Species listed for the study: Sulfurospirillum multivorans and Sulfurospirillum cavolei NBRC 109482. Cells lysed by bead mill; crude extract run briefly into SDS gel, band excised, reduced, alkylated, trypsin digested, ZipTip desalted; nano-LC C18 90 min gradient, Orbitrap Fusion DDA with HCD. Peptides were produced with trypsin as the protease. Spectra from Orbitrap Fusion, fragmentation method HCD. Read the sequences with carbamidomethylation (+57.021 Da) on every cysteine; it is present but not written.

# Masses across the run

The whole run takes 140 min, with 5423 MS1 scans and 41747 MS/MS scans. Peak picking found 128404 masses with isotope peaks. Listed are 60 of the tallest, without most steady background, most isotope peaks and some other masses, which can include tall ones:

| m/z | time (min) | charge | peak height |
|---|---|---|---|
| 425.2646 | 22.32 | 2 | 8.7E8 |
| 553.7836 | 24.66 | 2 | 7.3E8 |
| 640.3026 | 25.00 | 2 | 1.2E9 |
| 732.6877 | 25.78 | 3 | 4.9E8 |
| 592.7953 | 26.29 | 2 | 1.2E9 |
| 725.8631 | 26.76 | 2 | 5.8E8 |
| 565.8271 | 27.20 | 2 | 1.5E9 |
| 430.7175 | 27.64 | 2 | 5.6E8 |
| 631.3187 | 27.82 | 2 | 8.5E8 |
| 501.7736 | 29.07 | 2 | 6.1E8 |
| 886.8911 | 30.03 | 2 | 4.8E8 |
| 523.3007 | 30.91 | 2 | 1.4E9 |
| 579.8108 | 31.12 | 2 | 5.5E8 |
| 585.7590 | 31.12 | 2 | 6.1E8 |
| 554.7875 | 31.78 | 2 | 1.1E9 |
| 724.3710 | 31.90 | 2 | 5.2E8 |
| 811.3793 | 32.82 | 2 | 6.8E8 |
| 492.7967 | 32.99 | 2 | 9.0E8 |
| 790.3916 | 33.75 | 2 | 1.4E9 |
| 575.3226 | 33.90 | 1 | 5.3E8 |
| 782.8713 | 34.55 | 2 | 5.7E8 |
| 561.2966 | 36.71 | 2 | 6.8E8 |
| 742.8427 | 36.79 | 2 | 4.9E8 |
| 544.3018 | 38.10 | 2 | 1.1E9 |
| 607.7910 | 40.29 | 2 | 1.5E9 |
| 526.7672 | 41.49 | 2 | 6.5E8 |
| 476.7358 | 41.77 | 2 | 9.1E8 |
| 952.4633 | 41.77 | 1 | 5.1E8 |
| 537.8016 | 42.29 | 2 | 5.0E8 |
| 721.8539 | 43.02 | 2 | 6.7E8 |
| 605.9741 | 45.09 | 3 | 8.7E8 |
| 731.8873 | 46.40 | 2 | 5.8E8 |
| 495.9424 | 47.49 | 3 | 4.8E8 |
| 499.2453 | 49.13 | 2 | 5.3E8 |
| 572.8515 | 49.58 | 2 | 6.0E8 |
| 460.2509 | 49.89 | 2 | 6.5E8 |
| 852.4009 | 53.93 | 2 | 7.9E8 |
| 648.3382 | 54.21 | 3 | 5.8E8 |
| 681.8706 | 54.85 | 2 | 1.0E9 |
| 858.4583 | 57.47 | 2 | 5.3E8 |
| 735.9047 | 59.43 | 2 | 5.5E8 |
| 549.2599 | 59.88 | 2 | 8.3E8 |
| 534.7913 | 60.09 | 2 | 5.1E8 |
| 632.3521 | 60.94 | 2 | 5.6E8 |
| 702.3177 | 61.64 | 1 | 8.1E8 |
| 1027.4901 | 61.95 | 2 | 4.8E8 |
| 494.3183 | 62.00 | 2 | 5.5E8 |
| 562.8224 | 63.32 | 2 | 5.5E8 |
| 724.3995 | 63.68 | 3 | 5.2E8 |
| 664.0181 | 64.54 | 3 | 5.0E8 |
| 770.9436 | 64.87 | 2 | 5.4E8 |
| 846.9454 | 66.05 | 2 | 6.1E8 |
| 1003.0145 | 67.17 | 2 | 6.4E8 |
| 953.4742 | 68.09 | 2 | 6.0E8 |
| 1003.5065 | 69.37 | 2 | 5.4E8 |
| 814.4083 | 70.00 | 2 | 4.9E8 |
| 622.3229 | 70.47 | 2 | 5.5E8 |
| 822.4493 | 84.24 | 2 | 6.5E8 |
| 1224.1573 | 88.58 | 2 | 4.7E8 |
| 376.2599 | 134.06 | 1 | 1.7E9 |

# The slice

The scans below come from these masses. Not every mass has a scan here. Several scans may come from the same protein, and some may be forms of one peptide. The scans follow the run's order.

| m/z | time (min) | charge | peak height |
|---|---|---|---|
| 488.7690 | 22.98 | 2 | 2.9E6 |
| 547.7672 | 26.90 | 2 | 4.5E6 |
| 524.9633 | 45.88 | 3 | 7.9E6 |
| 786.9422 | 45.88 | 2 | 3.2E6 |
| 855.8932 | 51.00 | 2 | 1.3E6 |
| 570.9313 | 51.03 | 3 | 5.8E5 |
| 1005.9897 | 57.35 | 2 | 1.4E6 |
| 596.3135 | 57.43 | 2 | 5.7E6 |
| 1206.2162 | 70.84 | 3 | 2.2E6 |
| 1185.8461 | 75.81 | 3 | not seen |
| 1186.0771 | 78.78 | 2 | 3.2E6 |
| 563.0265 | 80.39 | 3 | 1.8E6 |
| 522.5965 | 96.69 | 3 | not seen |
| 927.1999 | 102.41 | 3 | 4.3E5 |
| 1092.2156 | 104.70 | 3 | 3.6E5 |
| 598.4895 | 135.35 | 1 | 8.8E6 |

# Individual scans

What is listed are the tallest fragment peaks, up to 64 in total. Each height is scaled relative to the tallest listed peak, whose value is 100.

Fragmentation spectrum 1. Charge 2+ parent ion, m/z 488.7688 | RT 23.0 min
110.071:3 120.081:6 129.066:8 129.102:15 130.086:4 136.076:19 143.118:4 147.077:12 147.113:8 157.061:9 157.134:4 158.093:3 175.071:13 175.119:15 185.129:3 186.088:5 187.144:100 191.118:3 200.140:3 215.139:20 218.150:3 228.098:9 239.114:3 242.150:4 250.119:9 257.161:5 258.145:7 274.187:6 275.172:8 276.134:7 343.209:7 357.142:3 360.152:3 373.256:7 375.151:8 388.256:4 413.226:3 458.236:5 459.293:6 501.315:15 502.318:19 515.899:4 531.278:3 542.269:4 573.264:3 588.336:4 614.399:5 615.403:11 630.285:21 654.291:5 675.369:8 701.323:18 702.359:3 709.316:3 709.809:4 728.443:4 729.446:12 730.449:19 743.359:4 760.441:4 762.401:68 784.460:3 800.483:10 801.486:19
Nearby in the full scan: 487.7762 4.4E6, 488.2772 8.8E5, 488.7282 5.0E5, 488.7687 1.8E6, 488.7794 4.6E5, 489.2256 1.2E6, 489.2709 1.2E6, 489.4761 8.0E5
Rank 1: TLSSEALQK
Reliability: confident
Marked peaks:
* 147.113 = y1+
* 275.172 = y2+
* 388.256 = y3+
* 459.293 = y4+
* 588.336 = y5+
* 675.369 = y6+
* 762.401 = y7+
* 215.139 = b2+
* 129.102 = y1-H2O+
* 130.086 = y1-NH3+
* 257.161 = y2-H2O+
* 258.145 = y2-NH3+
* 187.144 = a2+
* 375.151 = SSEA internal

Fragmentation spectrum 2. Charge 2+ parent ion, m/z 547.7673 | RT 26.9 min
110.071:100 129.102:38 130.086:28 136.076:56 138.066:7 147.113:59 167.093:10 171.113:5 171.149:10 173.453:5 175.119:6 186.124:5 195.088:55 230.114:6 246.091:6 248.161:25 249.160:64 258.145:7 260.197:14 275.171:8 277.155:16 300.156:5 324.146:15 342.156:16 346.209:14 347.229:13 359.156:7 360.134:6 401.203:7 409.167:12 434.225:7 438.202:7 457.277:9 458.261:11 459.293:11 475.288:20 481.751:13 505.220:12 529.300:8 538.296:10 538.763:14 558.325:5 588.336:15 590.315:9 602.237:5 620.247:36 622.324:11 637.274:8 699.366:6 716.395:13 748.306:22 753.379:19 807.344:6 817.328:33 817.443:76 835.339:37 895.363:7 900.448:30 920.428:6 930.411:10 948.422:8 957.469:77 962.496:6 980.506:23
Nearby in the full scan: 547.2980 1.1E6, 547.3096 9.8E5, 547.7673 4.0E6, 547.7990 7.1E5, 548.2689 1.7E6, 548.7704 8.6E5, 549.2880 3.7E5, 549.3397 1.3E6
Rank 1: HGFYDQSIK
Reliability: confident
Marked peaks:
* 147.113 = y1+
* 260.197 = y2+
* 347.229 = y3+
* 475.288 = y4+
* 590.315 = y5+
* 753.379 = y6+
* 900.448 = y7+
* 957.469 = y8+
* 195.088 = b2+
* 342.156 = b3+
* 505.220 = b4+
* 620.247 = b5+
* 748.306 = b6+
* 835.339 = b7+
* 948.422 = b8+
* 129.102 = y1-H2O+
* 130.086 = y1-NH3+
* 457.277 = y4-H2O+
* 458.261 = y4-NH3+
* 324.146 = b3-H2O+
* 602.237 = b5-H2O+
* 817.328 = b7-H2O+
* 409.167 = b7-H2O++
* 930.411 = b8-H2O+
* 167.093 = a2+
* 807.344 = a7+
* 920.428 = a8+
* 538.763 = prec-H2O++
* 110.071 = immonium H
* 136.076 = immonium Y

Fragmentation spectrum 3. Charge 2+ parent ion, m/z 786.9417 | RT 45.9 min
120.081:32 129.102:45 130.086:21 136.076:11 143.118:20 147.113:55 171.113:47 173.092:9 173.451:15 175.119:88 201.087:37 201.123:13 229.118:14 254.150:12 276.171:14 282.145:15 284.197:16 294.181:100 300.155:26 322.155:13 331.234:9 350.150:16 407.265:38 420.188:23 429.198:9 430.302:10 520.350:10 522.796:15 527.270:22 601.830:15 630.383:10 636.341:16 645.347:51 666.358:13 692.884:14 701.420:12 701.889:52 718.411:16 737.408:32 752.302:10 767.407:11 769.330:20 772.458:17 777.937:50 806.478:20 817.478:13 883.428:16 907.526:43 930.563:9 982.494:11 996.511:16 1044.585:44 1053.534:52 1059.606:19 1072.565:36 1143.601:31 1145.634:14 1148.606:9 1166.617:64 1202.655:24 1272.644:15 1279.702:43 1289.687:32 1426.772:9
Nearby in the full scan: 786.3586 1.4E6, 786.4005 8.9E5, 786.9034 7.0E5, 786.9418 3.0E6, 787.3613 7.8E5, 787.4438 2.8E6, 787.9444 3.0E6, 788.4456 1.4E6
Rank 1: VALSGTHTTNALLFK
Reliability: confident
Marked peaks:
* 147.113 = y1+
* 294.181 = y2+
* 407.265 = y3+
* 520.350 = y4+
* 806.478 = y7+
* 907.526 = y8+
* 1044.585 = y9+
* 522.796 = y9++
* 1145.634 = y10+
* 1202.655 = y11+
* 601.830 = y11++
* 1289.687 = y12+
* 645.347 = y12++
* 701.889 = y13++
* 737.408 = y14++
* 171.113 = b2+
* 284.197 = b3+
* 666.358 = b7+
* 767.407 = b8+
* 982.494 = b10+
* 1053.534 = b11+
* 527.270 = b11++
* 1166.617 = b12+
* 1279.702 = b13+
* 1426.772 = b14+
* 129.102 = y1-H2O+
* 130.086 = y1-NH3+
* 276.171 = y2-H2O+
* 636.341 = y12-H2O++
* 692.884 = y13-H2O++
* 1148.606 = b12-H2O+
* 143.118 = a2+
* 777.937 = prec-H2O++
* 201.123 = LS internal
* 120.081 = immonium F

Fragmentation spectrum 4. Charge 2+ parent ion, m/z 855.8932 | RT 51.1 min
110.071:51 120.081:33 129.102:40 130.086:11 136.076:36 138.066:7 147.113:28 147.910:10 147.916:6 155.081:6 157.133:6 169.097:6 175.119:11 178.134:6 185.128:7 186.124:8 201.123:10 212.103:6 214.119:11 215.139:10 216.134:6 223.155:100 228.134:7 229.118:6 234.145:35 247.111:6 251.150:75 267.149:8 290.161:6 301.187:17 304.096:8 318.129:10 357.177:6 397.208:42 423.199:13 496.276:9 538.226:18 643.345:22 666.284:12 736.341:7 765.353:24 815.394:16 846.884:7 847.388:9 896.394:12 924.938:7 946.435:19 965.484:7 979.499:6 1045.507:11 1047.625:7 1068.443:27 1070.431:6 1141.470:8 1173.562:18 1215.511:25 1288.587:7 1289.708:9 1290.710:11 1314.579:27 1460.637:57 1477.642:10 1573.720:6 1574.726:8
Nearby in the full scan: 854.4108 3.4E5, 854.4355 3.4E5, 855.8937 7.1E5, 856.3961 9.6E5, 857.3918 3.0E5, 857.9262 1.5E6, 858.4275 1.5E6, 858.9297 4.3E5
Rank 1: HIGDDGAVMGDFVYSK
Reliability: confident
Marked peaks:
* 147.113 = y1+
* 234.145 = y2+
* 397.208 = y3+
* 496.276 = y4+
* 643.345 = y5+
* 815.394 = y7+
* 946.435 = y8+
* 1045.507 = y9+
* 1173.562 = y11+
* 1288.587 = y12+
* 1460.637 = y14+
* 1573.720 = y15+
* 251.150 = b2+
* 423.199 = b4+
* 538.226 = b5+
* 666.284 = b7+
* 765.353 = b8+
* 896.394 = b9+
* 1068.443 = b11+
* 1215.511 = b12+
* 1314.579 = b13+
* 1477.642 = b14+
* 129.102 = y1-H2O+
* 130.086 = y1-NH3+
* 216.134 = y2-H2O+
* 290.161 = b3-H2O+
* 223.155 = a2+
* 846.884 = prec-H2O++
* 847.388 = prec-NH3++
* 228.134 = GAV internal
* 304.096 = MGD internal
* 110.071 = immonium H
* 120.081 = immonium F
* 136.076 = immonium Y
* 1574.726 = y15+ isotope

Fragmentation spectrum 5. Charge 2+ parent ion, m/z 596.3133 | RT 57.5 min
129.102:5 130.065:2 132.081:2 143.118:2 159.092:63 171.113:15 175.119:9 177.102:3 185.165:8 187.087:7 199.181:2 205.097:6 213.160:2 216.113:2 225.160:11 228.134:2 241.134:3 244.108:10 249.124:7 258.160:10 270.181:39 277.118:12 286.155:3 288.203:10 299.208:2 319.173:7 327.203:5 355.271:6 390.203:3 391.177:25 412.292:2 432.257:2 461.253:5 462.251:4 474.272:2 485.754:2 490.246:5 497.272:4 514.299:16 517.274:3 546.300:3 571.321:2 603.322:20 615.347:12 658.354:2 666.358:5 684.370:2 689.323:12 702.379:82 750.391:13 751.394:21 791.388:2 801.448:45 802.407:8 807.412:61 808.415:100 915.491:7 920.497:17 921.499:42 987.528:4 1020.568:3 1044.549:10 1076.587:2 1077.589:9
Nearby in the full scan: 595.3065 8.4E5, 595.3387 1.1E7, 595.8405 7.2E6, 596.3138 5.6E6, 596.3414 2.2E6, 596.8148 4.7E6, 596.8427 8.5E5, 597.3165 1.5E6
Rank 1: FGWVSTPELR
Reliability: confident
Marked peaks:
* 175.119 = y1+
* 288.203 = y2+
* 514.299 = y4+
* 615.347 = y5+
* 702.379 = y6+
* 801.448 = y7+
* 987.528 = y8+
* 1044.549 = y9+
* 205.097 = b2+
* 391.177 = b3+
* 490.246 = b4+
* 497.272 = y4-NH3+
* 684.370 = y6-H2O+
* 485.754 = y8-NH3++
* 187.087 = b2-H2O+
* 177.102 = a2+
* 462.251 = a4+
* 159.092 = immonium W
Likely also present: LGVIGFGNIGSR, charge 2, m/z 595.34; its peaks: b2+ 171.113, b3+ 270.181, y3+ 319.173, y4+ 432.257, y5+ 546.300, y6+ 603.322, y7+ 750.391, y8+ 807.412, y9+ 920.497, y11+ 1076.587

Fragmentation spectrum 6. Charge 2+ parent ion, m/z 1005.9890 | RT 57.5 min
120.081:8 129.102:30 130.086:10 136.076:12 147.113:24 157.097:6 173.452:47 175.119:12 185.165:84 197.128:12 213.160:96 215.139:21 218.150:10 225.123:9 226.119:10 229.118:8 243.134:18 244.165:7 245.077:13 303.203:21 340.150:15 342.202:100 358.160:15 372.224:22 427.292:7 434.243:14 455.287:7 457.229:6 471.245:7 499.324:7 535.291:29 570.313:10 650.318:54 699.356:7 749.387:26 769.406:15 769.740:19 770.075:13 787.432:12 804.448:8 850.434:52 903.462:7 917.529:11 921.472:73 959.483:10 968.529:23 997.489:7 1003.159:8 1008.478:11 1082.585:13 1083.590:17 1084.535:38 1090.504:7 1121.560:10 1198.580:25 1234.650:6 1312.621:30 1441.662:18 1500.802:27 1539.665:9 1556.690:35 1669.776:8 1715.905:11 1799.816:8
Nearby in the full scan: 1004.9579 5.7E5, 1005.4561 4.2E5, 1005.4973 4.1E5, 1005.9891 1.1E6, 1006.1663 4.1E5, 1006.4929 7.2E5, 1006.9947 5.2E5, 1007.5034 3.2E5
Rank 1: VIEIDENNYATVDTMGVK
Reliability: confident
Marked peaks:
* 147.113 = y1+
* 303.203 = y3+
* 434.243 = y4+
* 535.291 = y5+
* 650.318 = y6+
* 749.387 = y7+
* 850.434 = y8+
* 921.472 = y9+
* 1084.535 = y10+
* 1198.580 = y11+
* 1312.621 = y12+
* 1441.662 = y13+
* 1556.690 = y14+
* 1669.776 = y15+
* 213.160 = b2+
* 342.202 = b3+
* 455.287 = b4+
* 570.313 = b5+
* 699.356 = b6+
* 1090.504 = b9+
* 129.102 = y1-H2O+
* 130.086 = y1-NH3+
* 903.462 = y9-H2O+
* 1539.665 = y14-NH3+
* 185.165 = a2+
* 427.292 = a4+
* 157.097 = GV internal
* 215.139 = IE-CO internal
* 225.123 = IE-H2O internal
* 229.118 = ID internal
* 243.134 = IE internal
* 245.077 = DE internal
* 340.150 = EID-H2O internal
* 358.160 = EID internal
* 471.245 = IEID internal
* 136.076 = immonium Y

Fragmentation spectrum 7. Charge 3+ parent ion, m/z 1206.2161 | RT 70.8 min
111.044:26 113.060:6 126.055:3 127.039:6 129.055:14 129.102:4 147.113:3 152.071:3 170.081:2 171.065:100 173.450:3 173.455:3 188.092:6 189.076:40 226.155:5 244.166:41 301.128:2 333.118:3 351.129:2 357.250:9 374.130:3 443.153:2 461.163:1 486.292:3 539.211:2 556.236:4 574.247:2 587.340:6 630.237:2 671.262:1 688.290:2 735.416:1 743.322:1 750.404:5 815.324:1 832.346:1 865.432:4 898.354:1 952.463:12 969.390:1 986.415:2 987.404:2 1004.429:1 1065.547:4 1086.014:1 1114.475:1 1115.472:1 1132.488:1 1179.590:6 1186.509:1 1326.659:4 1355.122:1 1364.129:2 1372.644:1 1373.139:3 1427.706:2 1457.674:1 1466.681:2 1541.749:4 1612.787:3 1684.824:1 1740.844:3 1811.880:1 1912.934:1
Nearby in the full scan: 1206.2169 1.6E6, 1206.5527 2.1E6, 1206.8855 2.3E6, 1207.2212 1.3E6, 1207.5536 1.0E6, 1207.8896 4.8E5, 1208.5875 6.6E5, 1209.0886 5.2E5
Rank 1: no peptide assigned

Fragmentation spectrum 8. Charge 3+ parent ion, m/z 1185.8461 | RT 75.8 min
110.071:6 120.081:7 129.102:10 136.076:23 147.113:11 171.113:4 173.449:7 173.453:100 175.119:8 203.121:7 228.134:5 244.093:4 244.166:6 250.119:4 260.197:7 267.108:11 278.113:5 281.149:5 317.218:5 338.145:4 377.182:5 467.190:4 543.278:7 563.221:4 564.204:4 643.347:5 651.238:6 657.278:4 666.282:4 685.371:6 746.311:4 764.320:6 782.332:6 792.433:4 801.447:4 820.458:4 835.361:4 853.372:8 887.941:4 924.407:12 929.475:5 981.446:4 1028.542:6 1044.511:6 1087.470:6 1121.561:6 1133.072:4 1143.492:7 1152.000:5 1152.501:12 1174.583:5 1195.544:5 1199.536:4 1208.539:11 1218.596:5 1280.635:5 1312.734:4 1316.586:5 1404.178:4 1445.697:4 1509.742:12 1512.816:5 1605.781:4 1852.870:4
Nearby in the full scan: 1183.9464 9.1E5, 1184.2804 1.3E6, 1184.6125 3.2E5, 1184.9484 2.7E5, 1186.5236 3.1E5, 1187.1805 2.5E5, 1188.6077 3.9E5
Rank 1: EHAEDSIAAYNEIAEAMRDGEISEDEGNNNYV
Reliability: probable
Marked peaks:
* 281.149 = y2+
* 267.108 = b2+
* 338.145 = b3+
* 467.190 = b4+
* 782.332 = b7+
* 853.372 = b8+
* 924.407 = b9+
* 1087.470 = b10+
* 1152.000 = b21++
* 1208.539 = b22++
* 1316.586 = b24++
* 377.182 = y3-H2O+
* 564.204 = b5-H2O+
* 651.238 = b6-H2O+
* 764.320 = b7-H2O+
* 835.361 = b8-H2O+
* 1143.492 = b21-NH3++
* 1199.536 = b22-H2O++
* 110.071 = immonium H
* 136.076 = immonium Y
* 1152.501 = b21++ isotope

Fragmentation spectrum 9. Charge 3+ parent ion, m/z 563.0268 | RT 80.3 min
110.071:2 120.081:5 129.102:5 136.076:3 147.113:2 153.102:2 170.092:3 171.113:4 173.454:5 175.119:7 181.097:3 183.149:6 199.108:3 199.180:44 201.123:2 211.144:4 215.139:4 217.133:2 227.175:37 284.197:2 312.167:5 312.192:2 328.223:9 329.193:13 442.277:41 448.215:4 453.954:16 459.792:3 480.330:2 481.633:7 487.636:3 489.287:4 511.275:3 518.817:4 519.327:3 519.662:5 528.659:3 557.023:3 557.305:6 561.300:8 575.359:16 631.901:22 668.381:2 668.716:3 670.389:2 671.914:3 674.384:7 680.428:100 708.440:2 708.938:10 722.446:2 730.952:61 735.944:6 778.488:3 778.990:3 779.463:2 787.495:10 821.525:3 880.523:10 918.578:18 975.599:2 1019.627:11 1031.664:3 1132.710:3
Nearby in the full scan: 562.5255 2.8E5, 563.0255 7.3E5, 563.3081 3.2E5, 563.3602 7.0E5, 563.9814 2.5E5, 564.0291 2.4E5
Rank 1: LLTPLLRPLLDIPGR
Reliability: confident
Marked peaks:
* 175.119 = y1+
* 329.193 = y3+
* 442.277 = y4+
* 557.305 = y5+
* 670.389 = y6+
* 880.523 = y8+
* 518.817 = y9++
* 575.359 = y10++
* 631.901 = y11++
* 680.428 = y12++
* 453.954 = y12+++
* 730.952 = y13++
* 487.636 = y13+++
* 787.495 = y14++
* 227.175 = b2+
* 328.223 = b3+
* 312.167 = y3-NH3+
* 671.914 = y12-NH3++
* 778.488 = y14-H2O++
* 199.180 = a2+
* 557.023 = prec-H2O+++
* 171.113 = TP-CO internal
* 181.097 = TP-H2O internal
* 183.149 = PL-CO internal
* 199.108 = TP internal
* 211.144 = PL internal
* 215.139 = LT internal
* 312.192 = LTP internal
* 480.330 = PLLR internal
* 778.990 = y14-H2O++ isotope

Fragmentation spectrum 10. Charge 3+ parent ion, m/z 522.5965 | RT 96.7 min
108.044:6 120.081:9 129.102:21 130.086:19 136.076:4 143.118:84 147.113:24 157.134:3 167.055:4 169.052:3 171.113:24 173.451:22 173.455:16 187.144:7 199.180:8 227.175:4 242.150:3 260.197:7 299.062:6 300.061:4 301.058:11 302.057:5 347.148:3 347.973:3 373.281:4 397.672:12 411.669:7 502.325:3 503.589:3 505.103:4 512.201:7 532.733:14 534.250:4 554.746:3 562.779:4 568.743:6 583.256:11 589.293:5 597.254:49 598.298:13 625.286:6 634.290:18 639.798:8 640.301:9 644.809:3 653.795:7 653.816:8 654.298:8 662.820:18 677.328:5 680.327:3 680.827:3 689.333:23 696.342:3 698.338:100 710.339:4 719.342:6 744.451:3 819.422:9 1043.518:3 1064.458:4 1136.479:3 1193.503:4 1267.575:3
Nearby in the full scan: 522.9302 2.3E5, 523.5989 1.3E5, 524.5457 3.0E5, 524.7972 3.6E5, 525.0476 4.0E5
Rank 1: unidentified

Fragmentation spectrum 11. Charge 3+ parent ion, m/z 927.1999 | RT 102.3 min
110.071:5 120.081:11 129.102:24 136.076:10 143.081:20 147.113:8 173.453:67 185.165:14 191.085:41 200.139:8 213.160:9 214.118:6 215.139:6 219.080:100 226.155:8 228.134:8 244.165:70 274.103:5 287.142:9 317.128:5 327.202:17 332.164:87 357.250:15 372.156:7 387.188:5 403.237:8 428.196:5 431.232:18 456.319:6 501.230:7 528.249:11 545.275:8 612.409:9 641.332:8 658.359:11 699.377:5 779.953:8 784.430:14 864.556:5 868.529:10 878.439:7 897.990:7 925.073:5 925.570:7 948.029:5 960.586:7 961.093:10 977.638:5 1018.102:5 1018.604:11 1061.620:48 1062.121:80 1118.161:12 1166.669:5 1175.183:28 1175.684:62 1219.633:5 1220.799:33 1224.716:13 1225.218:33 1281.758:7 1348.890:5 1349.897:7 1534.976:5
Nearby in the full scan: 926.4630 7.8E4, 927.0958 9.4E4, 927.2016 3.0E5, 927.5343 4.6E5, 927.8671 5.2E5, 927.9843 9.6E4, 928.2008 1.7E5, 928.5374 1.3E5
Rank 1: SMLVNISDAIAMNAKPTLALIGVVIPK
Reliability: confident
Marked peaks:
* 147.113 = y1+
* 244.165 = y2+
* 357.250 = y3+
* 456.319 = y4+
* 612.409 = y6+
* 1220.799 = y12+
* 1348.890 = y13+
* 868.529 = y17++
* 925.073 = y18++
* 960.586 = y19++
* 1018.102 = y20++
* 1061.620 = y21++
* 1118.161 = y22++
* 1175.183 = y23++
* 1224.716 = y24++
* 219.080 = b2+
* 332.164 = b3+
* 431.232 = b4+
* 545.275 = b5+
* 658.359 = b6+
* 129.102 = y1-H2O+
* 226.155 = y2-H2O+
* 1166.669 = y23-NH3++
* 528.249 = b5-NH3+
* 641.332 = b6-NH3+
* 191.085 = a2+
* 403.237 = a4+
* 185.165 = LV-CO internal
* 200.139 = AK internal
* 213.160 = LV internal
* 214.118 = VN internal
* 215.139 = TL internal
* 228.134 = NI internal
* 274.103 = SDA internal
* 317.128 = AMN internal
* 327.202 = LVN internal
* 387.188 = ISDA internal
* 925.570 = y18++ isotope
* 961.093 = y19++ isotope
* 1018.604 = y20++ isotope
* 1062.121 = y21++ isotope
* 1175.684 = y23++ isotope
* 1225.218 = y24++ isotope
* 1349.897 = y13+ isotope

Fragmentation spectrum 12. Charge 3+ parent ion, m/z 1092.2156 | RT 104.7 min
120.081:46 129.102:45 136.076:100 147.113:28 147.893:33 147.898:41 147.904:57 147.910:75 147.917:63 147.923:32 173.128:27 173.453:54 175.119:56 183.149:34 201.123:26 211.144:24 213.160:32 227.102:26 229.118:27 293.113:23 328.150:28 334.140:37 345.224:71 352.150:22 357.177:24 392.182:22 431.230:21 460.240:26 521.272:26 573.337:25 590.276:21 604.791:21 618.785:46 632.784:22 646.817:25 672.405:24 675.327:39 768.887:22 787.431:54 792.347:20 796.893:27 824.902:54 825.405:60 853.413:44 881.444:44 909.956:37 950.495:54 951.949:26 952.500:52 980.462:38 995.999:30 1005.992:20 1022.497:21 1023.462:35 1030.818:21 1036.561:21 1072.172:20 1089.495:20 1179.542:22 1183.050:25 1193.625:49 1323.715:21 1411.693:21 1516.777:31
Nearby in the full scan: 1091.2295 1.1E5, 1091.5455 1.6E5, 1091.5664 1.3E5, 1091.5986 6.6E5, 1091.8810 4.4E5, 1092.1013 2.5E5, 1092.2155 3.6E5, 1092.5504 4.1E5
Rank 1: not identified

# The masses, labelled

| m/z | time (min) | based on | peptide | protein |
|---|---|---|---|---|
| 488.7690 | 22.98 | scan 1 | TLSSEALQK | Integrase (A0AA86AIL7) |
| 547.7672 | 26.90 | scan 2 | HGFYDQSIK | mqnD |
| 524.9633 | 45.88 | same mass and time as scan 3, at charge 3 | VALSGTHTTNALLFK | mqnD |
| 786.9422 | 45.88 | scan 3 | VALSGTHTTNALLFK | mqnD |
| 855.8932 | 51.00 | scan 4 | HIGDDGAVMGDFVYSK | thiL |
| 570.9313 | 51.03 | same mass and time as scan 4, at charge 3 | HIGDDGAVMGDFVYSK | thiL |
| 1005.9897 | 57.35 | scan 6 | VIEIDENNYATVDTMGVK | hypC |
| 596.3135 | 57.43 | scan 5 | FGWVSTPELR | mqnD |
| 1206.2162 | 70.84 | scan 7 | no label | - |
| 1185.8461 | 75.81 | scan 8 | EHAEDSIAAYNEIAEAMRDGEISEDEGNNNYV | hypC |
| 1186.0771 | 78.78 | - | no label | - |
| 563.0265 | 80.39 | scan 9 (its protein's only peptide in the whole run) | LLTPLLRPLLDIPGR | Nucleoside transporter/FeoB GTPase Gate domain-containing protein (A0AA86AQZ0) (rests on one peptide) |
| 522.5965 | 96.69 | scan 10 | no label | - |
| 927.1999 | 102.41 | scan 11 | SMLVNISDAIAMNAKPTLALIGVVIPK | thiL |
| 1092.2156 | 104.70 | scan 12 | no label | - |
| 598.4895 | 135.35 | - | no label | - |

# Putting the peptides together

- Scans 2, 3 and 5: 3 peptides of 1,4-dihydroxy-6-naphtoate synthase (mqnD, A0AA86ARH4). These scans cover residues 23-32, 100-114 and 263-271 of its 287 residues.
- Scans 4 and 11: 2 peptides of Thiamine-monophosphate kinase (thiL, A0AA86ANB3). These scans cover residues 15-30 and 53-79 of its 274 residues.
- Scans 6 and 8: 2 peptides of NiFe hydrogenase metallocenter assembly protein HypC (hypC, A0AA86AKY6). These scans cover residues 9-26 and 58-89 of its 89 residues.